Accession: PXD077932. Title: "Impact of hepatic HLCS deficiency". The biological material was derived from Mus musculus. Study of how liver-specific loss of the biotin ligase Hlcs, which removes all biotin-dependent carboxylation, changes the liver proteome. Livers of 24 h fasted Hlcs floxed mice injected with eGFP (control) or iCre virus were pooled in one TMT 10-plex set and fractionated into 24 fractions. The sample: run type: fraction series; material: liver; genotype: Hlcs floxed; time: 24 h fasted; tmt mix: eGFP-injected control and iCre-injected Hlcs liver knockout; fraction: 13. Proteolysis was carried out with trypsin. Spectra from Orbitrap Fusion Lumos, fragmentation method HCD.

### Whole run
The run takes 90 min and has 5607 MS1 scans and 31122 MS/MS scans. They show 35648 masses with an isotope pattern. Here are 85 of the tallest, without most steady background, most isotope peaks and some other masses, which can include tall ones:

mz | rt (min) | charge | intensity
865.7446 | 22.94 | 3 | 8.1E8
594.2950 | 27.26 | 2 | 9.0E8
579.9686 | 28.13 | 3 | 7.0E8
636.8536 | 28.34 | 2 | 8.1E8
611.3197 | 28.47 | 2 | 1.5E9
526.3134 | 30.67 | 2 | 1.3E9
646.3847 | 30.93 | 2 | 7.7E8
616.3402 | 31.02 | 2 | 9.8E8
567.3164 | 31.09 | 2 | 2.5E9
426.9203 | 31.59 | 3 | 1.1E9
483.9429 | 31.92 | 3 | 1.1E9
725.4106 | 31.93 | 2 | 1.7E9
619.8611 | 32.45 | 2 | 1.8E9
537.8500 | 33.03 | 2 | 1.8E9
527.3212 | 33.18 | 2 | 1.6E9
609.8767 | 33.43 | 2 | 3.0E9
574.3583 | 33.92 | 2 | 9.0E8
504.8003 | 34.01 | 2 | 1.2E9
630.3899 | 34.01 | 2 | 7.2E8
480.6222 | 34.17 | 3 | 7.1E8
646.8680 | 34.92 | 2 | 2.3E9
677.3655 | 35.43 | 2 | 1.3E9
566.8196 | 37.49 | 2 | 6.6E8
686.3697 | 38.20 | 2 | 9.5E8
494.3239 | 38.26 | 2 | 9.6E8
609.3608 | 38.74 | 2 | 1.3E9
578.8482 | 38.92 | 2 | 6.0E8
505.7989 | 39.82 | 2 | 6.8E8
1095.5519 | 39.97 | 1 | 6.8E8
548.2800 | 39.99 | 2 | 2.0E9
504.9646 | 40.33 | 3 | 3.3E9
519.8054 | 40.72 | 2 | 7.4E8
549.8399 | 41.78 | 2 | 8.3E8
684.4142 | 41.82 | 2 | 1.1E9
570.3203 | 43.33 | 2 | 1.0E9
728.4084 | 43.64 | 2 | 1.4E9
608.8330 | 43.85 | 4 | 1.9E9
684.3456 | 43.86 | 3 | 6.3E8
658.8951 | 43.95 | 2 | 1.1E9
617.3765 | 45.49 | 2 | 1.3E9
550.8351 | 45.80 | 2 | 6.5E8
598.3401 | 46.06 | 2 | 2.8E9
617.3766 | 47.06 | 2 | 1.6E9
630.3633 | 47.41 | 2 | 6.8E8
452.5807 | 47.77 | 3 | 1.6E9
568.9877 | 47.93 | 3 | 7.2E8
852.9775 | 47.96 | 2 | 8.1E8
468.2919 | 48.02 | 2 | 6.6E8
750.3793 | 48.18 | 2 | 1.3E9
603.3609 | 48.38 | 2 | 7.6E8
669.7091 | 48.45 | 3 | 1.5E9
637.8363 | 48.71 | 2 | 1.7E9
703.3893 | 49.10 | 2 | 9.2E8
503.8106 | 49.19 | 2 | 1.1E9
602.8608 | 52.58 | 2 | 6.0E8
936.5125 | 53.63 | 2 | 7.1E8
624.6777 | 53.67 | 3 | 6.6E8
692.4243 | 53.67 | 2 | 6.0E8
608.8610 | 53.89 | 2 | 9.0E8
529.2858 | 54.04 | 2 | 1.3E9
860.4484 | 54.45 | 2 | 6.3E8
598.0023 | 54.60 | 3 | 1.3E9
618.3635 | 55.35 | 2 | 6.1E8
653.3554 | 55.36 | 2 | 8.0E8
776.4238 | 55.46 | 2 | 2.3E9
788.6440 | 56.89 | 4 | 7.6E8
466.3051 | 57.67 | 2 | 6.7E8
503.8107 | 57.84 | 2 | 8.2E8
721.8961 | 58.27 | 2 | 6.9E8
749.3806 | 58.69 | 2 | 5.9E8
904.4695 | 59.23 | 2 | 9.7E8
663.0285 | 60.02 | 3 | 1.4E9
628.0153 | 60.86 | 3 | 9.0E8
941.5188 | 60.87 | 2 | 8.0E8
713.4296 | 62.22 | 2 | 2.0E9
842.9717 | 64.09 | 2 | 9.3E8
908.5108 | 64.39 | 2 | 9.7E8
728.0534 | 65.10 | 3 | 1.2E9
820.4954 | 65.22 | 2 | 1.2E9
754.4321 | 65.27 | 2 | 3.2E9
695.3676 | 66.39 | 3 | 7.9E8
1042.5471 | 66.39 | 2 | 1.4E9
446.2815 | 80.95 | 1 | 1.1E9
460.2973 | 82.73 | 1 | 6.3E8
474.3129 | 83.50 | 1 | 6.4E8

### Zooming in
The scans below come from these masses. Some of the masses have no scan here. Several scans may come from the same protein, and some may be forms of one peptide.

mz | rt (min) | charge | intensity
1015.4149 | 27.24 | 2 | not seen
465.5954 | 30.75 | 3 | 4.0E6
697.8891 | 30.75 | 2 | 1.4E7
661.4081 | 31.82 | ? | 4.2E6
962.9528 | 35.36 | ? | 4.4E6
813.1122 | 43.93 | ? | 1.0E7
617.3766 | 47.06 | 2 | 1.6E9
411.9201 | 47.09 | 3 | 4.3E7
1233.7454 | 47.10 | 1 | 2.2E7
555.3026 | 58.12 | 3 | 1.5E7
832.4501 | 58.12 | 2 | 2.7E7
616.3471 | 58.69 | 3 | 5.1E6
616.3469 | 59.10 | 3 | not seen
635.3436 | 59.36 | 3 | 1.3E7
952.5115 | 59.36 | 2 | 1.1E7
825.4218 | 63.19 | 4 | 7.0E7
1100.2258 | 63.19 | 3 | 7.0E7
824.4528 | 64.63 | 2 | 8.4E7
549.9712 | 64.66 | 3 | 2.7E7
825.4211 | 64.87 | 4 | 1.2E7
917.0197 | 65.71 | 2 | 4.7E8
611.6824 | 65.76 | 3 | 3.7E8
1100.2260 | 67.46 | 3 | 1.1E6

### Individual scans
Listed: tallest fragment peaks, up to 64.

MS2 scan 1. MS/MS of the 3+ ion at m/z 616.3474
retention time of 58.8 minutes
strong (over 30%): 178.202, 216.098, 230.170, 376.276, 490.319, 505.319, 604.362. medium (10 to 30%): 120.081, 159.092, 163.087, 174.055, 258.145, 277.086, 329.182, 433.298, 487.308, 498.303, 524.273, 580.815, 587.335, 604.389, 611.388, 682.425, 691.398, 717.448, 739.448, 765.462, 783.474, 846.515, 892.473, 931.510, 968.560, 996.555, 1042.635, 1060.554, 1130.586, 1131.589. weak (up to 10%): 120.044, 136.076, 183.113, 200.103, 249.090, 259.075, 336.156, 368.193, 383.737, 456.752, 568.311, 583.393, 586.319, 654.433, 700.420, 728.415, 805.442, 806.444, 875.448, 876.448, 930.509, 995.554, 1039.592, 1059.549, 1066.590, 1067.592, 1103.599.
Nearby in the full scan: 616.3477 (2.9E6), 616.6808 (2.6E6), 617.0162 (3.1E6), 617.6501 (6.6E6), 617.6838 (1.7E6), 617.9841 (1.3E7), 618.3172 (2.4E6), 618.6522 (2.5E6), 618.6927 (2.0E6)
Hits: {"DRLLLATM[Oxidation]EALNGGK[TMT6plex]": 0.99}
Source protein: Aldehyde dehydrogenase 1A1 (Aldh1a1, P24549)
Ions assigned:
376.276	y1 +K[TMT6plex]
433.298	y2 +G
490.319	y3 +G
604.362	y4 +N
717.448	y5 +L
498.303	b4
611.388	b5 +L
682.425	b6 +A
783.474	b7 +T
930.509	b8 +M[Oxidation]
1059.549	b9 +E
1130.586	b10 +A
587.335	y4-NH3
700.420	y5-NH3
524.273	y8-NH3²⁺
368.193	b3-NH3
765.462	b7-H2O
456.752	b8-H2O²⁺
995.554	b9-CH4SO
1066.590	b10-CH4SO
583.393	a5
654.433	a6
230.170	intact tag
1067.592	b10-CH4SO 13C

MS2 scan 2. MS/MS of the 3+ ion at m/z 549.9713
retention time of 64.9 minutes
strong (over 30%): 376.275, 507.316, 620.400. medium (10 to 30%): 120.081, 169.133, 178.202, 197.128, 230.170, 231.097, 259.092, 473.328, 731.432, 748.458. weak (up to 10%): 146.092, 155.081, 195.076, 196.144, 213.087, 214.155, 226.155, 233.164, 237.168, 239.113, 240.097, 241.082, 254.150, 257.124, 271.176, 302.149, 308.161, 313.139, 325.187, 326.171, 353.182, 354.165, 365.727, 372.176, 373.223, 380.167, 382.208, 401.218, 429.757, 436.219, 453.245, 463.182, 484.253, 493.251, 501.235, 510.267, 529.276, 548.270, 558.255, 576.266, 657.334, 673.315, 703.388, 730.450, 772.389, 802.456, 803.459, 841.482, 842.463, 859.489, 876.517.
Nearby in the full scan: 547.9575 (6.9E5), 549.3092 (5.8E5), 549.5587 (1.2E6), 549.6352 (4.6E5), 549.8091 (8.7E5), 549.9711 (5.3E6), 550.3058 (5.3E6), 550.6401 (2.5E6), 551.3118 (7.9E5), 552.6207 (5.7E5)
Hits: {"EEIFGPVQQIMK[TMT6plex]": 0.99}
Source protein: Aldehyde dehydrogenase 1A1 (Aldh1a1, P24549) (or a close relative)
Ions assigned:
376.275	y1 +K[TMT6plex]
507.316	y2 +M
620.400	y3 +I
748.458	y4 +Q
876.517	y5 +Q
259.092	b2 +EE
372.176	b3 +I
576.266	b5 +FG
673.315	b6 +P
772.389	b7 +V
730.450	y4-H2O
731.432	y4-NH3
859.489	y5-NH3
241.082	b2-H2O
354.165	b3-H2O
501.235	b4-H2O
558.255	b5-H2O
231.097	a2
548.270	a5
155.081	internal GP
169.133	internal PV-CO
197.128	internal PV
254.150	internal GPV
257.124	internal QQ
302.149	internal FGP
325.187	internal PVQ
382.208	internal GPVQ
401.218	internal FGPV
453.245	internal PVQQ
120.081	imm. F
230.170	intact tag

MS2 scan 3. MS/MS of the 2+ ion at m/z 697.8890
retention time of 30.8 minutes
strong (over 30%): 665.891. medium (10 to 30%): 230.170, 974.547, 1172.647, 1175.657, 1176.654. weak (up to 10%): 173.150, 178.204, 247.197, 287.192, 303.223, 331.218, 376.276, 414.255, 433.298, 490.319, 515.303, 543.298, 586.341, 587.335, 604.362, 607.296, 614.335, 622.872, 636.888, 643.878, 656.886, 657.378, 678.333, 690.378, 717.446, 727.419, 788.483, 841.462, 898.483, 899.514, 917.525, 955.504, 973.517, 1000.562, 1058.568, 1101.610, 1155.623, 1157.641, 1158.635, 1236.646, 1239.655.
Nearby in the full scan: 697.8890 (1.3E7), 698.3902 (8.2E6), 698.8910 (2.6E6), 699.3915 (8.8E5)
Compared with scan 1, this peptide measures about 452.26 Da lighter. Shared peaks include that scan's y1, y2, y3, y4 and y5. Moved by the same mass: that scan's b7 to 331.218 (b1 here), b9 to 607.296 (b3 here), b10 to 678.333 (b4 here).
Hits: {"[TMT6plex]-TM[Oxidation]EALNGGK[TMT6plex]": 0.99}
Source protein: Aldehyde dehydrogenase 1A1 (Aldh1a1, P24549)
Ions assigned:
376.276	y1 +K[TMT6plex]
433.298	y2 +G
490.319	y3 +G
604.362	y4 +N
717.446	y5 +L
788.483	y6 +A
917.525	y7 +E
331.218	b1 +[TMT6plex]-T
607.296	b3 +M[Oxidation]E
678.333	b4 +A
587.335	y4-NH3
899.514	y7-H2O
1000.562	y8-CH4SO
414.255	b2-CH4SO
543.298	b3-CH4SO
614.335	b4-CH4SO
727.419	b5-CH4SO
841.462	b6-CH4SO
898.483	b7-CH4SO
955.504	b8-CH4SO
303.223	a1
665.891	p-CH4SO²⁺
230.170	intact tag

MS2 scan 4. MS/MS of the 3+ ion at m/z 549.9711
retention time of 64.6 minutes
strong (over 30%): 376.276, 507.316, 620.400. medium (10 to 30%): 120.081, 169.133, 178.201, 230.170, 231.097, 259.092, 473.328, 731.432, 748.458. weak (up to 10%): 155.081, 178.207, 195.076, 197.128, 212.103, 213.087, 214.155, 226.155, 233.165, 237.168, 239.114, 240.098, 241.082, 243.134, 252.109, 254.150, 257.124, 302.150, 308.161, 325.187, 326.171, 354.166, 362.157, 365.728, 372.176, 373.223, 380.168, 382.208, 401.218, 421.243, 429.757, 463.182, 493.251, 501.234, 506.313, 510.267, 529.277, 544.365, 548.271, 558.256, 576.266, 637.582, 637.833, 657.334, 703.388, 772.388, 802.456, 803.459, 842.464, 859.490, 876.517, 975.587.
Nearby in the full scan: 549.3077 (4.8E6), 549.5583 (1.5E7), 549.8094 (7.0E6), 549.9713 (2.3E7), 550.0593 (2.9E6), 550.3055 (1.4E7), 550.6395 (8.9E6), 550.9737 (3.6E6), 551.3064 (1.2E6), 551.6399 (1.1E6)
The same precursor as scan 2 and at about the same time. Shared peaks include that scan's b3, b5, b7, y1, y2, y3, y4 and y5.
Hits: {"EEIFGPVQQIMK[TMT6plex]": 0.99}
Source protein: Aldehyde dehydrogenase 1A1 (Aldh1a1, P24549) (or a close relative)
Ions assigned:
376.276	y1 +K[TMT6plex]
507.316	y2 +M
620.400	y3 +I
748.458	y4 +Q
876.517	y5 +Q
975.587	y6 +V
259.092	b2 +EE
372.176	b3 +I
576.266	b5 +FG
772.388	b7 +PV
731.432	y4-NH3
859.490	y5-NH3
241.082	b2-H2O
354.166	b3-H2O
501.234	b4-H2O
558.256	b5-H2O
231.097	a2
548.271	a5
155.081	internal GP
169.133	internal PV-CO
197.128	internal PV
243.134	internal EI
254.150	internal GPV
257.124	internal QQ
302.150	internal FGP
325.187	internal PVQ
382.208	internal GPVQ
401.218	internal FGPV
120.081	imm. F
230.170	intact tag

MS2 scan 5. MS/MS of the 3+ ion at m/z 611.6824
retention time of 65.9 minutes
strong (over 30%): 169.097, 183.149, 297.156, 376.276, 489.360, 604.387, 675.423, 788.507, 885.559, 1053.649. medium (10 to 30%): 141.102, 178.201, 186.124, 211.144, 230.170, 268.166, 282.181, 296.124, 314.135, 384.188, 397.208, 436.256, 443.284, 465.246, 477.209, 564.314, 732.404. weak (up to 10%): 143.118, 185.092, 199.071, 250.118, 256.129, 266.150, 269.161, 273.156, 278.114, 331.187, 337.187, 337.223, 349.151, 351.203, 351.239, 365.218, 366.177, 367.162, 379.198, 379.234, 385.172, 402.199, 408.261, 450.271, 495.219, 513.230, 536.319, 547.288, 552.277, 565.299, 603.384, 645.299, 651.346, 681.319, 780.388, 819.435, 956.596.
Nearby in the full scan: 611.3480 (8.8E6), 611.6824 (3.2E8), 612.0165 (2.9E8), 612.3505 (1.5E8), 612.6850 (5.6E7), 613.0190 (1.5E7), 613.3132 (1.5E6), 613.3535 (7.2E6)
Hits: {"[Acetyl]-SSPAQPAVPAPLADLK[TMT6plex]": 0.99}
Source protein: Aldehyde dehydrogenase 1A1 (Aldh1a1, P24549)
Ions assigned:
376.276	y1 +K[TMT6plex]
489.360	y2 +L
604.387	y3 +D
675.423	y4 +A
788.507	y5 +L
885.559	y6 +P
443.284	y6²⁺
956.596	y7 +A
1053.649	y8 +P
314.135	b3 +[Acetyl]-SSP
385.172	b4 +A
513.230	b5 +Q
681.319	b7 +PA
780.388	b8 +V
199.071	b2-H2O
296.124	b3-H2O
367.162	b4-H2O
495.219	b5-H2O
141.102	internal PA-CO
169.097	internal PA
183.149	internal PL-CO
185.092	internal SP
211.144	internal PL
256.129	internal SPA
266.150	internal PAP
268.166	internal PAV
282.181	internal APL
297.156	internal PAQ
365.218	internal PAVP
379.234	internal PAPL
384.188	internal SPAQ
397.208	internal PLAD
436.256	internal PAVPA
450.271	internal PAPLA
465.246	internal PAQPA
564.314	internal PAQPAV
565.299	internal PAPLAD
230.170	intact tag

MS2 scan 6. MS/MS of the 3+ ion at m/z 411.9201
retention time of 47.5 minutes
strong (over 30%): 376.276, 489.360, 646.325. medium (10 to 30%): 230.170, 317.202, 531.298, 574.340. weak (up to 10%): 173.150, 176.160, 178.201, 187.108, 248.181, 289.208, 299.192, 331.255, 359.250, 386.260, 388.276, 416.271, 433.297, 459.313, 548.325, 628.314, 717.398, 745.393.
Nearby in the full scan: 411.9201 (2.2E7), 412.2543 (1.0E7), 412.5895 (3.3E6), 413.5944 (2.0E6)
Hits: {"[TMT6plex]-SVDDVIK[TMT6plex]": 0.99}
Source protein: Aldehyde dehydrogenase 1A1 (Aldh1a1, P24549)
Ions assigned:
376.276	y1 +K[TMT6plex]
489.360	y2 +I
317.202	b1 +[TMT6plex]-S
416.271	b2 +V
531.298	b3 +D
646.325	b4 +D
745.393	b5 +V
359.250	y1-NH3
628.314	b4-H2O
289.208	a1
388.276	a2
717.398	a5
230.170	intact tag

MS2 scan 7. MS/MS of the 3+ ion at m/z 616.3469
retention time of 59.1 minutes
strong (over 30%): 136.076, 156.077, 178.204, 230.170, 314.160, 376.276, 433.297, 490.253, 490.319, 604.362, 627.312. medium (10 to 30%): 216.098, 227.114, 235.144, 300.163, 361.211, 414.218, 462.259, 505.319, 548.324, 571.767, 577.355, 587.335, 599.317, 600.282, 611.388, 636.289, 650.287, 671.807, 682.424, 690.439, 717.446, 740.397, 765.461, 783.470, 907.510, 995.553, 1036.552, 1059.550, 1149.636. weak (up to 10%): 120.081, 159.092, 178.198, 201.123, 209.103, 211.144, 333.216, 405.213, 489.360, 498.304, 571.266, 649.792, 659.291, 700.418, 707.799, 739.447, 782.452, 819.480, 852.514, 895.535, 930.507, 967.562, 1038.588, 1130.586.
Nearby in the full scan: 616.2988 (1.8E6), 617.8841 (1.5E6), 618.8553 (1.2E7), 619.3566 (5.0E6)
Same precursor as scan 1 and at about the same time. The peaks in common include scan 1's b8, b9, b10, y1, y2, y3, y4 and y5.
Hits: {"DRLLLATM[Oxidation]EALNGGK[TMT6plex]": 0.99}
Source protein: Aldehyde dehydrogenase 1A1 (Aldh1a1, P24549)
Ions assigned:
376.276	y1 +K[TMT6plex]
433.297	y2 +G
490.319	y3 +G
604.362	y4 +N
717.446	y5 +L
498.304	b4
611.388	b5 +L
682.424	b6 +A
783.470	b7 +T
930.507	b8 +M[Oxidation]
1059.550	b9 +E
1130.586	b10 +A
587.335	y4-NH3
700.418	y5-NH3
765.461	b7-H2O
995.553	b9-CH4SO
230.170	intact tag

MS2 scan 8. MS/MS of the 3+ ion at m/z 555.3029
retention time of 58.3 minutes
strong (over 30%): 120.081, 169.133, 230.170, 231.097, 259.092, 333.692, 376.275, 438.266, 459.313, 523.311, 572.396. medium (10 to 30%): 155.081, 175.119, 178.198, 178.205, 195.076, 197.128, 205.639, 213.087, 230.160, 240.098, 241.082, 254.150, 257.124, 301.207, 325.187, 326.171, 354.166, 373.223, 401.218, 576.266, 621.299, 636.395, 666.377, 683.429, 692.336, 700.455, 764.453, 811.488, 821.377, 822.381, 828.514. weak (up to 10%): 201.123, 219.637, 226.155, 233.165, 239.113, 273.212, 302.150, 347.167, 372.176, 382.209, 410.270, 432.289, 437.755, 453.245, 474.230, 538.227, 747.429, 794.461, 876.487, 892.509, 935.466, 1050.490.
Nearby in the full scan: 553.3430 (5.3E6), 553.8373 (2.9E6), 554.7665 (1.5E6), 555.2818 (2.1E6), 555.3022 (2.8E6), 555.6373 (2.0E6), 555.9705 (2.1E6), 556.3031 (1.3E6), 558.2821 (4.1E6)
Relative to scan 2, the neutral mass is about 15.99 Da heavier. The peaks in common include scan 2's b2, b3, b5 and y1. Shifted by that mass: scan 2's y2 to 523.311, y3 to 636.395, y4 to 764.453, y5 to 892.509.
Hits: {"EEIFGPVQQIM[Oxidation]K[TMT6plex]": 0.99}
Source protein: Aldehyde dehydrogenase 1A1 (Aldh1a1, P24549) (or a close relative)
Ions assigned:
376.275	y1 +K[TMT6plex]
523.311	y2 +M[Oxidation]
636.395	y3 +I
764.453	y4 +Q
892.509	y5 +Q
259.092	b2 +EE
372.176	b3 +I
576.266	b5 +FG
459.313	y2-CH4SO
572.396	y3-CH4SO
700.455	y4-CH4SO
747.429	y4-NH3
828.514	y5-CH4SO
241.082	b2-H2O
354.166	b3-H2O
231.097	a2
254.150	internal GPV
302.150	internal FGP
325.187	internal PVQ
382.209	internal GPVQ
401.218	internal FGPV
453.245	internal PVQQ
120.081	imm. F
230.170	intact tag

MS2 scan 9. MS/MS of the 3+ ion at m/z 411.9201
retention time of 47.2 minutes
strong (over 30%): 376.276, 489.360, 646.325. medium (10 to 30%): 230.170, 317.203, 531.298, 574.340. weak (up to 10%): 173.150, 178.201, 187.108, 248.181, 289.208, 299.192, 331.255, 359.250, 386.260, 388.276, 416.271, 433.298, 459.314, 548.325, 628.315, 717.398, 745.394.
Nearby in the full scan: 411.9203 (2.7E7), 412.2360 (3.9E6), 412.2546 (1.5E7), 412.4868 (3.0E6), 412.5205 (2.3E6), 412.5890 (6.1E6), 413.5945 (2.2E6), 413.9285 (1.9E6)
The same precursor as scan 6 and at about the same time. Shared peaks include scan 6's b1, b2, b3, b4, b5, y1 and y2.
Hits: {"[TMT6plex]-SVDDVIK[TMT6plex]": 0.99}
Source protein: Aldehyde dehydrogenase 1A1 (Aldh1a1, P24549)
Ions assigned:
376.276	y1 +K[TMT6plex]
489.360	y2 +I
317.203	b1 +[TMT6plex]-S
416.271	b2 +V
531.298	b3 +D
646.325	b4 +D
745.394	b5 +V
359.250	y1-NH3
628.315	b4-H2O
289.208	a1
388.276	a2
717.398	a5
230.170	intact tag

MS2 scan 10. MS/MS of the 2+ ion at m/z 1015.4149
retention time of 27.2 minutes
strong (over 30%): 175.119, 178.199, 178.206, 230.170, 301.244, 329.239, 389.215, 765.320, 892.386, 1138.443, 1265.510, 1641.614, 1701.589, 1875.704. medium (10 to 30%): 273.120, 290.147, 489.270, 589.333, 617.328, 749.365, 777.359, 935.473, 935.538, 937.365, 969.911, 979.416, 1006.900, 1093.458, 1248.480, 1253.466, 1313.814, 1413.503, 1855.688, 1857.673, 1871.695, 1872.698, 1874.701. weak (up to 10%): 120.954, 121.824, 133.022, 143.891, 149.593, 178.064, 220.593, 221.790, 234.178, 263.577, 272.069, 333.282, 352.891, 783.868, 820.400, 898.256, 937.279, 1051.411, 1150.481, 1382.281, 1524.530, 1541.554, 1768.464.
Hits: {"[TMT6plex]-VC[Carbamidomethyl]QC[Carbamidomethyl]DSNGDC[Carbamidomethyl]TDVDR": 0.99}
Source protein: Cadherin-2 (Cdh2, P15116)
Ions assigned:
175.119	y1 +R
290.147	y2 +D
389.215	y3 +V
765.320	y6 +C[Carbamidomethyl]TD
937.365	y8 +GD
1051.411	y9 +N
1138.443	y10 +S
1253.466	y11 +D
1413.503	y12 +C[Carbamidomethyl]
1541.554	y13 +Q
1701.589	y14 +C[Carbamidomethyl]
329.239	b1 +[TMT6plex]-V
489.270	b2 +C[Carbamidomethyl]
617.328	b3 +Q
777.359	b4 +C[Carbamidomethyl]
892.386	b5 +D
979.416	b6 +S
1093.458	b7 +N
1150.481	b8 +G
1265.510	b9 +D
1641.614	b12 +C[Carbamidomethyl]TD
273.120	y2-NH3
1524.530	y13-NH3
1248.480	b9-NH3
301.244	a1
589.333	a3
749.365	a4
1006.900	p-NH3²⁺
230.170	intact tag

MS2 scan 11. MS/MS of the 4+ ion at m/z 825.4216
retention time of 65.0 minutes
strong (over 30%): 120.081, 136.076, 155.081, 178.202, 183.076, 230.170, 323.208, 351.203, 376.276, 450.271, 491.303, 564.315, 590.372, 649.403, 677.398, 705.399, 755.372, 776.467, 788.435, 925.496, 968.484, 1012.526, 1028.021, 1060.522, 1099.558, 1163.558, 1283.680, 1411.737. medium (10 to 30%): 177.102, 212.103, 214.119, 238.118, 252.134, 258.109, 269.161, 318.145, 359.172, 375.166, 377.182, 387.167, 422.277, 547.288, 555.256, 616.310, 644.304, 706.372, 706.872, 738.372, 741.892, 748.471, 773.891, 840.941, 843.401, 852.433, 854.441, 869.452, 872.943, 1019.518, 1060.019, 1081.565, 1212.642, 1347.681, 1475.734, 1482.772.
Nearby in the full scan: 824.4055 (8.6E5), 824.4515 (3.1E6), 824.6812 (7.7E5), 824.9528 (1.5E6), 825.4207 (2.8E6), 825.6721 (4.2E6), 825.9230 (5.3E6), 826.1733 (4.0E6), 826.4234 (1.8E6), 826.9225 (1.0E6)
Hits: {"EAGFPPGVVNIVPGYGPTAGAAISSHM[Oxidation]DVDK[TMT6plex]": 0.99}
Source protein: Aldehyde dehydrogenase 1A1 (Aldh1a1, P24549)
Ions assigned:
376.276	y1 +K[TMT6plex]
491.303	y2 +D
590.372	y3 +V
705.399	y4 +D
852.433	y5 +M[Oxidation]
1163.558	y8 +SSH
1347.681	y10 +AI
1475.734	y12 +GA
738.372	y12²⁺
773.891	y13²⁺ +A
872.943	y15²⁺ +PT
1060.019	y19²⁺
258.109	b3 +EAG
755.372	b8
854.441	b9 +V
968.484	b10 +N
1081.565	b11 +I
788.435	y5-CH4SO
925.496	y6-CH4SO
1012.526	y7-CH4SO
1099.558	y8-CH4SO
1212.642	y9-CH4SO
1283.680	y10-CH4SO
1411.737	y12-CH4SO
706.372	y12-CH4SO²⁺
1482.772	y13-CH4SO
741.892	y13-CH4SO²⁺
840.941	y15-CH4SO²⁺
1028.021	y19-CH4SO²⁺
183.076	b2-H2O
387.167	b4-H2O
252.134	internal PPG
318.145	internal PGY
351.203	internal PPGV
375.166	internal PGYG
450.271	internal PPGVV
564.315	internal PPGVVN
120.081	imm. F
136.076	imm. Y
230.170	intact tag
706.872	y12-CH4SO²⁺ 13C
1060.522	y19²⁺ 13C

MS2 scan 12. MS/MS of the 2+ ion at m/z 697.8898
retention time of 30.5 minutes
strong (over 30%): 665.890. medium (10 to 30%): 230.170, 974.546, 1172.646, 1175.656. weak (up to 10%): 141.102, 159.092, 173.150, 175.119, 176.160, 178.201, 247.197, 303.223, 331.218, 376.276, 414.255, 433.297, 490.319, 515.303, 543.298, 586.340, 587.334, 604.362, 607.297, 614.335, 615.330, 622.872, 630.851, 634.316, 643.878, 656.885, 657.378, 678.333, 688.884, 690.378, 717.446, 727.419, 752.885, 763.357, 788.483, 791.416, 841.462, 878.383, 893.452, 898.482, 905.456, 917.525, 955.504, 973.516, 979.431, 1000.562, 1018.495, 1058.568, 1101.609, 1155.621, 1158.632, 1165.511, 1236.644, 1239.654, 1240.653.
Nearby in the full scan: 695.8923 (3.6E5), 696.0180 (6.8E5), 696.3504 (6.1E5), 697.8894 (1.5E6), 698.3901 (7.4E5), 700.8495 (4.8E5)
The same precursor as scan 3 and at about the same time. Recurring here: scan 3's b4, y1, y2, y3, y4, y5, y6 and y7.
Hits: {"[TMT6plex]-TM[Oxidation]EALNGGK[TMT6plex]": 0.99}
Source protein: Aldehyde dehydrogenase 1A1 (Aldh1a1, P24549)
Ions assigned:
376.276	y1 +K[TMT6plex]
433.297	y2 +G
490.319	y3 +G
604.362	y4 +N
717.446	y5 +L
788.483	y6 +A
917.525	y7 +E
331.218	b1 +[TMT6plex]-T
607.297	b3 +M[Oxidation]E
678.333	b4 +A
791.416	b5 +L
905.456	b6 +N
587.334	y4-NH3
1000.562	y8-CH4SO
414.255	b2-CH4SO
543.298	b3-CH4SO
614.335	b4-CH4SO
727.419	b5-CH4SO
841.462	b6-CH4SO
898.482	b7-CH4SO
955.504	b8-CH4SO
303.223	a1
665.890	p-CH4SO²⁺
688.884	p-H2O²⁺
230.170	intact tag

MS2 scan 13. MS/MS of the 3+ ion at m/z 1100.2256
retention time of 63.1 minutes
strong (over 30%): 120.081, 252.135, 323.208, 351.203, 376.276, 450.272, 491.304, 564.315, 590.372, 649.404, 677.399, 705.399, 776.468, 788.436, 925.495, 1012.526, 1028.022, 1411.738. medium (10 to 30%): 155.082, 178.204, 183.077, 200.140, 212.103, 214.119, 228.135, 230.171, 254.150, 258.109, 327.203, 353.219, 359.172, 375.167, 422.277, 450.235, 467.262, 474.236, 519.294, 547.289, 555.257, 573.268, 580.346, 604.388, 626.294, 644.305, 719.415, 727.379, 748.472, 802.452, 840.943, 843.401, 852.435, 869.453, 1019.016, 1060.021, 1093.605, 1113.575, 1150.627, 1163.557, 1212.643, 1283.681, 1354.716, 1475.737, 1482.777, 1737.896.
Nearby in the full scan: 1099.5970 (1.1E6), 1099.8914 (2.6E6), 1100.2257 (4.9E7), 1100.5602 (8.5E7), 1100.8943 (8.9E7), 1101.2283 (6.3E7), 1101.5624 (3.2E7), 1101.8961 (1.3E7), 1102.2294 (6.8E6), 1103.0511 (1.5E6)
The same neutral mass as scan 11, in a different charge state, but 2 min earlier. The peaks in common include that scan's y1, y2, y3, y4, y5, y8, y12 and y19²⁺.
Hits: {"EAGFPPGVVNIVPGYGPTAGAAISSHM[Oxidation]DVDK[TMT6plex]": 0.90}
Source protein: Aldehyde dehydrogenase 1A1 (Aldh1a1, P24549)
Ions assigned:
376.276	y1 +K[TMT6plex]
491.304	y2 +D
590.372	y3 +V
705.399	y4 +D
852.435	y5 +M[Oxidation]
1163.557	y8 +SSH
1475.737	y12
1060.021	y19²⁺
258.109	b3 +EAG
788.436	y5-CH4SO
925.495	y6-CH4SO
1012.526	y7-CH4SO
1212.643	y9-CH4SO
1283.681	y10-CH4SO
1354.716	y11-CH4SO
1411.738	y12-CH4SO
1482.777	y13-CH4SO
1737.896	y16-CH4SO
1028.022	y19-CH4SO²⁺
183.077	b2-H2O
252.135	internal PPG
254.150	internal PGV
327.203	internal VNI
351.203	internal PPGV
353.219	internal PGVV
375.167	internal PGYG
450.272	internal PPGVV
467.262	internal PGVVN
564.315	internal PPGVVN
573.268	internal PGYGPT
580.346	internal PGVVNI
120.081	imm. F
230.171	intact tag

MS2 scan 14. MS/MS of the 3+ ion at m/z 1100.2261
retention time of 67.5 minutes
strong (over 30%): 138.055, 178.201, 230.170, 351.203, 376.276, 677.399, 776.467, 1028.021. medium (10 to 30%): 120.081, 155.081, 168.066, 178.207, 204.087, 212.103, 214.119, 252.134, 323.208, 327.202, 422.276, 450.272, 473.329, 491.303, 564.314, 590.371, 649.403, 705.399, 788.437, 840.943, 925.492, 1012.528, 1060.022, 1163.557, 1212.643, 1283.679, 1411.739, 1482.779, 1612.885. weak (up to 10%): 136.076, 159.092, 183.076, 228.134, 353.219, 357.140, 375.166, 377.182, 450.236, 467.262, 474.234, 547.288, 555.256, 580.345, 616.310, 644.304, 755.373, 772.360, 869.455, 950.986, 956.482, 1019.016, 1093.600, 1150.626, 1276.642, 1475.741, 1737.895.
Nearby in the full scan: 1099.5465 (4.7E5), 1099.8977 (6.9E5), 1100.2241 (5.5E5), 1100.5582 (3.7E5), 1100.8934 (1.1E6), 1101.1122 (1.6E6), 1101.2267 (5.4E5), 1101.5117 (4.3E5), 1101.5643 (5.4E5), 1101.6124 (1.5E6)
Same neutral mass as scan 11, in a different charge state, but 3 min later. The peaks in common include that scan's b8, y1, y2, y3, y4, y8, y12 and y19²⁺.
Hits: {"EAGFPPGVVNIVPGYGPTAGAAISSHM[Oxidation]DVDK[TMT6plex]": 0.85, "something else": 0.15}
Source protein: Aldehyde dehydrogenase 1A1 (Aldh1a1, P24549)
Ions assigned:
376.276	y1 +K[TMT6plex]
491.303	y2 +D
590.371	y3 +V
705.399	y4 +D
1163.557	y8
1276.642	y9 +I
1475.741	y12 +GAA
1060.022	y19²⁺
755.373	b8
788.437	y5-CH4SO
925.492	y6-CH4SO
1012.528	y7-CH4SO
1212.643	y9-CH4SO
1283.679	y10-CH4SO
1411.739	y12-CH4SO
1482.779	y13-CH4SO
1737.895	y16-CH4SO
1028.021	y19-CH4SO²⁺
183.076	b2-H2O
120.081	imm. F
136.076	imm. Y
230.170	intact tag

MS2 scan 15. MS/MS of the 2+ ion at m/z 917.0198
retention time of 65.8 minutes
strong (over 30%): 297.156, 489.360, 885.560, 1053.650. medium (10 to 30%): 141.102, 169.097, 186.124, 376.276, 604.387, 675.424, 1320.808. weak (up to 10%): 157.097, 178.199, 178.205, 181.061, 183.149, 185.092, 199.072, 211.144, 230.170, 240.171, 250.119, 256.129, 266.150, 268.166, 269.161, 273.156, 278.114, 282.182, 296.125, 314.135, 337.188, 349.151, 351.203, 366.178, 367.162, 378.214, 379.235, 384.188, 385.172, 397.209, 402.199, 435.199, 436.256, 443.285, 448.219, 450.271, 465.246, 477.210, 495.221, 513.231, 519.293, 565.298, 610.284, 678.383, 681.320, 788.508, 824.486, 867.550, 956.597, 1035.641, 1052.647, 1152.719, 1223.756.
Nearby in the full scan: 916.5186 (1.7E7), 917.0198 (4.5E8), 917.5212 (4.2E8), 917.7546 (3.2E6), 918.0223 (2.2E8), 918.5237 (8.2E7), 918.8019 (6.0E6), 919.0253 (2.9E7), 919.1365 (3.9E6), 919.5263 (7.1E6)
The same neutral mass as scan 5, at another charge and at about the same time. The peaks in common include scan 5's y1, y2, y3, y4, y5, y6, y7 and y8.
Hits: {"[Acetyl]-SSPAQPAVPAPLADLK[TMT6plex]": 0.99}
Source protein: Aldehyde dehydrogenase 1A1 (Aldh1a1, P24549)
Ions assigned:
376.276	y1 +K[TMT6plex]
489.360	y2 +L
604.387	y3 +D
675.424	y4 +A
788.508	y5 +L
885.560	y6 +P
956.597	y7 +A
1053.650	y8 +P
1152.719	y9 +V
1223.756	y10 +A
1320.808	y11 +P
314.135	b3 +[Acetyl]-SSP
385.172	b4 +A
513.231	b5 +Q
610.284	b6 +P
681.320	b7 +A
867.550	y6-H2O
1035.641	y8-H2O
199.072	b2-H2O
296.125	b3-H2O
367.162	b4-H2O
495.221	b5-H2O
141.102	internal PA-CO
157.097	internal SP-CO
169.097	internal PA
183.149	internal PL-CO
185.092	internal SP
211.144	internal PL
256.129	internal SPA
266.150	internal PAP
268.166	internal PAV
282.182	internal APL
297.156	internal PAQ
379.235	internal PAPL
384.188	internal SPAQ
397.209	internal PLAD
436.256	internal PAVPA
450.271	internal PAPLA
465.246	internal PAQPA
565.298	internal PAPLAD
230.170	intact tag

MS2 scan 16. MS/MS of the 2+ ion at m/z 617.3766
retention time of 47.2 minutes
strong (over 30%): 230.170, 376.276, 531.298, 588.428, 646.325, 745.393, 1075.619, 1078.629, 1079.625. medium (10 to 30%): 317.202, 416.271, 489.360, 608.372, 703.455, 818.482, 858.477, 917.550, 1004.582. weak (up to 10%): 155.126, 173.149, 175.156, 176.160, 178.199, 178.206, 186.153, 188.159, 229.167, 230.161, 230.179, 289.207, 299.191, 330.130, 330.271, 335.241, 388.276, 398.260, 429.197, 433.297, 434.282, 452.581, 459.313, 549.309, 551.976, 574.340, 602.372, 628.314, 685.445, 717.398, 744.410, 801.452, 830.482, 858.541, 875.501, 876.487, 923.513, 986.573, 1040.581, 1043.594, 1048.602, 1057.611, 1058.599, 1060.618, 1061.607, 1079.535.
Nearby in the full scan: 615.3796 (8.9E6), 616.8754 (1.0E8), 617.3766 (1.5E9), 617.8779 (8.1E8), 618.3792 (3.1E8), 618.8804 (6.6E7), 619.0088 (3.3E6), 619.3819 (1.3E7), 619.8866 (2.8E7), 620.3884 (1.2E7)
Same neutral mass as scan 6, at another charge and at about the same time. Shared peaks include that scan's b1, b2, b3, b4, b5, y1 and y2.
Hits: {"[TMT6plex]-SVDDVIK[TMT6plex]": 0.99}
Source protein: Aldehyde dehydrogenase 1A1 (Aldh1a1, P24549)
Ions assigned:
376.276	y1 +K[TMT6plex]
489.360	y2 +I
588.428	y3 +V
703.455	y4 +D
818.482	y5 +D
917.550	y6 +V
317.202	b1 +[TMT6plex]-S
416.271	b2 +V
531.298	b3 +D
646.325	b4 +D
745.393	b5 +V
858.477	b6 +I
685.445	y4-H2O
801.452	y5-NH3
398.260	b2-H2O
628.314	b4-H2O
289.207	a1
388.276	a2
717.398	a5
830.482	a6
608.372	p-H2O²⁺
330.130	internal VDD
429.197	internal VDDV
230.170	intact tag

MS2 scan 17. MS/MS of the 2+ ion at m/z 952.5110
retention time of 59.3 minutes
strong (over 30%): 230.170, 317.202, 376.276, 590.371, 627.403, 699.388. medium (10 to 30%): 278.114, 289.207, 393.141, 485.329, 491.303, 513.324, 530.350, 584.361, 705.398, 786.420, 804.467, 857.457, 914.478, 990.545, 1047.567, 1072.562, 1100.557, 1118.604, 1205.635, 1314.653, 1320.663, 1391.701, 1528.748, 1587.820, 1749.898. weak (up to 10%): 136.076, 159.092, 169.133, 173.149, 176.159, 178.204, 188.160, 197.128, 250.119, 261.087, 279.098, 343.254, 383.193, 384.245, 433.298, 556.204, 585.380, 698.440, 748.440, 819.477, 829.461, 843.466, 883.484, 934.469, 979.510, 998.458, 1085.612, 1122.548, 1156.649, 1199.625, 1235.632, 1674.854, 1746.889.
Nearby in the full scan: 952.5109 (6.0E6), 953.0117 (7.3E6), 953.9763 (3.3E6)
Hits: {"[TMT6plex]-SPVADSAGWVDVDK[TMT6plex]": 0.99}
Source protein: Sulfide:quinone oxidoreductase, mitochondrial (Sqor, Q9R112)
Ions assigned:
376.276	y1 +K[TMT6plex]
491.303	y2 +D
590.371	y3 +V
705.398	y4 +D
804.467	y5 +V
990.545	y6 +W
1047.567	y7 +G
1118.604	y8 +A
1205.635	y9 +S
1320.663	y10 +D
1391.701	y11 +A
1587.820	y13 +PV
317.202	b1 +[TMT6plex]-S
513.324	b3 +PV
584.361	b4 +A
699.388	b5 +D
786.420	b6 +S
857.457	b7 +A
914.478	b8 +G
1100.557	b9 +W
1199.625	b10 +V
1314.653	b11 +D
1528.748	b13 +VD
289.207	a1
485.329	a3
829.461	a7
1072.562	a9
169.133	internal PV-CO
197.128	internal PV
383.193	internal PVAD
159.092	imm. W
230.170	intact tag

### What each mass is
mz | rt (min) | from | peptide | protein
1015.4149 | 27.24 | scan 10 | [TMT6plex]-VC[Carbamidomethyl]QC[Carbamidomethyl]DSNGDC[Carbamidomethyl]TDVDR | Cdh2
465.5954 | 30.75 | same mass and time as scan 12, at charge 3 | [TMT6plex]-TM[Oxidation]EALNGGK[TMT6plex] | Aldh1a1
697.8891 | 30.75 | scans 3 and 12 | [TMT6plex]-TM[Oxidation]EALNGGK[TMT6plex] | Aldh1a1
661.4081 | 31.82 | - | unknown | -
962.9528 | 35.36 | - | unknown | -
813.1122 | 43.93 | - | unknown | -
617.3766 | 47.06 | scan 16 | [TMT6plex]-SVDDVIK[TMT6plex] | Aldh1a1
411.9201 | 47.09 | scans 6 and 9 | [TMT6plex]-SVDDVIK[TMT6plex] | Aldh1a1
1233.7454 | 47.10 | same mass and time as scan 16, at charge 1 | [TMT6plex]-SVDDVIK[TMT6plex] | Aldh1a1
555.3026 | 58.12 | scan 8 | EEIFGPVQQIM[Oxidation]K[TMT6plex] | Aldh1a1 (or a close relative)
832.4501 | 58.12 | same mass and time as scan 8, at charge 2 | EEIFGPVQQIM[Oxidation]K[TMT6plex] | Aldh1a1 (or a close relative)
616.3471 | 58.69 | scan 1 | DRLLLATM[Oxidation]EALNGGK[TMT6plex] | Aldh1a1
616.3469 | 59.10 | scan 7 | DRLLLATM[Oxidation]EALNGGK[TMT6plex] | Aldh1a1
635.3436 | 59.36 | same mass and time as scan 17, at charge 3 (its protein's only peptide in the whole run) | [TMT6plex]-SPVADSAGWVDVDK[TMT6plex] | Sqor (rests on one peptide)
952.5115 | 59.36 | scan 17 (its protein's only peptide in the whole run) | [TMT6plex]-SPVADSAGWVDVDK[TMT6plex] | Sqor (rests on one peptide)
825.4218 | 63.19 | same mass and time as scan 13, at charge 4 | EAGFPPGVVNIVPGYGPTAGAAISSHM[Oxidation]DVDK[TMT6plex] | Aldh1a1
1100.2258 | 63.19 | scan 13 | EAGFPPGVVNIVPGYGPTAGAAISSHM[Oxidation]DVDK[TMT6plex] | Aldh1a1
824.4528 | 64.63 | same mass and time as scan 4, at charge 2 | EEIFGPVQQIMK[TMT6plex] | Aldh1a1 (or a close relative)
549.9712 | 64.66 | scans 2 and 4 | EEIFGPVQQIMK[TMT6plex] | Aldh1a1 (or a close relative)
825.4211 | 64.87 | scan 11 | EAGFPPGVVNIVPGYGPTAGAAISSHM[Oxidation]DVDK[TMT6plex] | Aldh1a1
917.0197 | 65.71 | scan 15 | [Acetyl]-SSPAQPAVPAPLADLK[TMT6plex] | Aldh1a1
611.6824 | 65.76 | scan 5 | [Acetyl]-SSPAQPAVPAPLADLK[TMT6plex] | Aldh1a1
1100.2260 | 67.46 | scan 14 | EAGFPPGVVNIVPGYGPTAGAAISSHM[Oxidation]DVDK[TMT6plex] | Aldh1a1

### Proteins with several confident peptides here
- Scans 1, 2, 3, 4, 5, 6, 7, 8, 9, 11, 12, 13, 14, 15 and 16: 6 peptides of Aldehyde dehydrogenase 1A1 (Aldh1a1, P24549). These scans cover residues 2-17, 99-113, 211-241, 399-410 and 413-419 of its 501 residues. 1 of the peptides could also come from a close relative.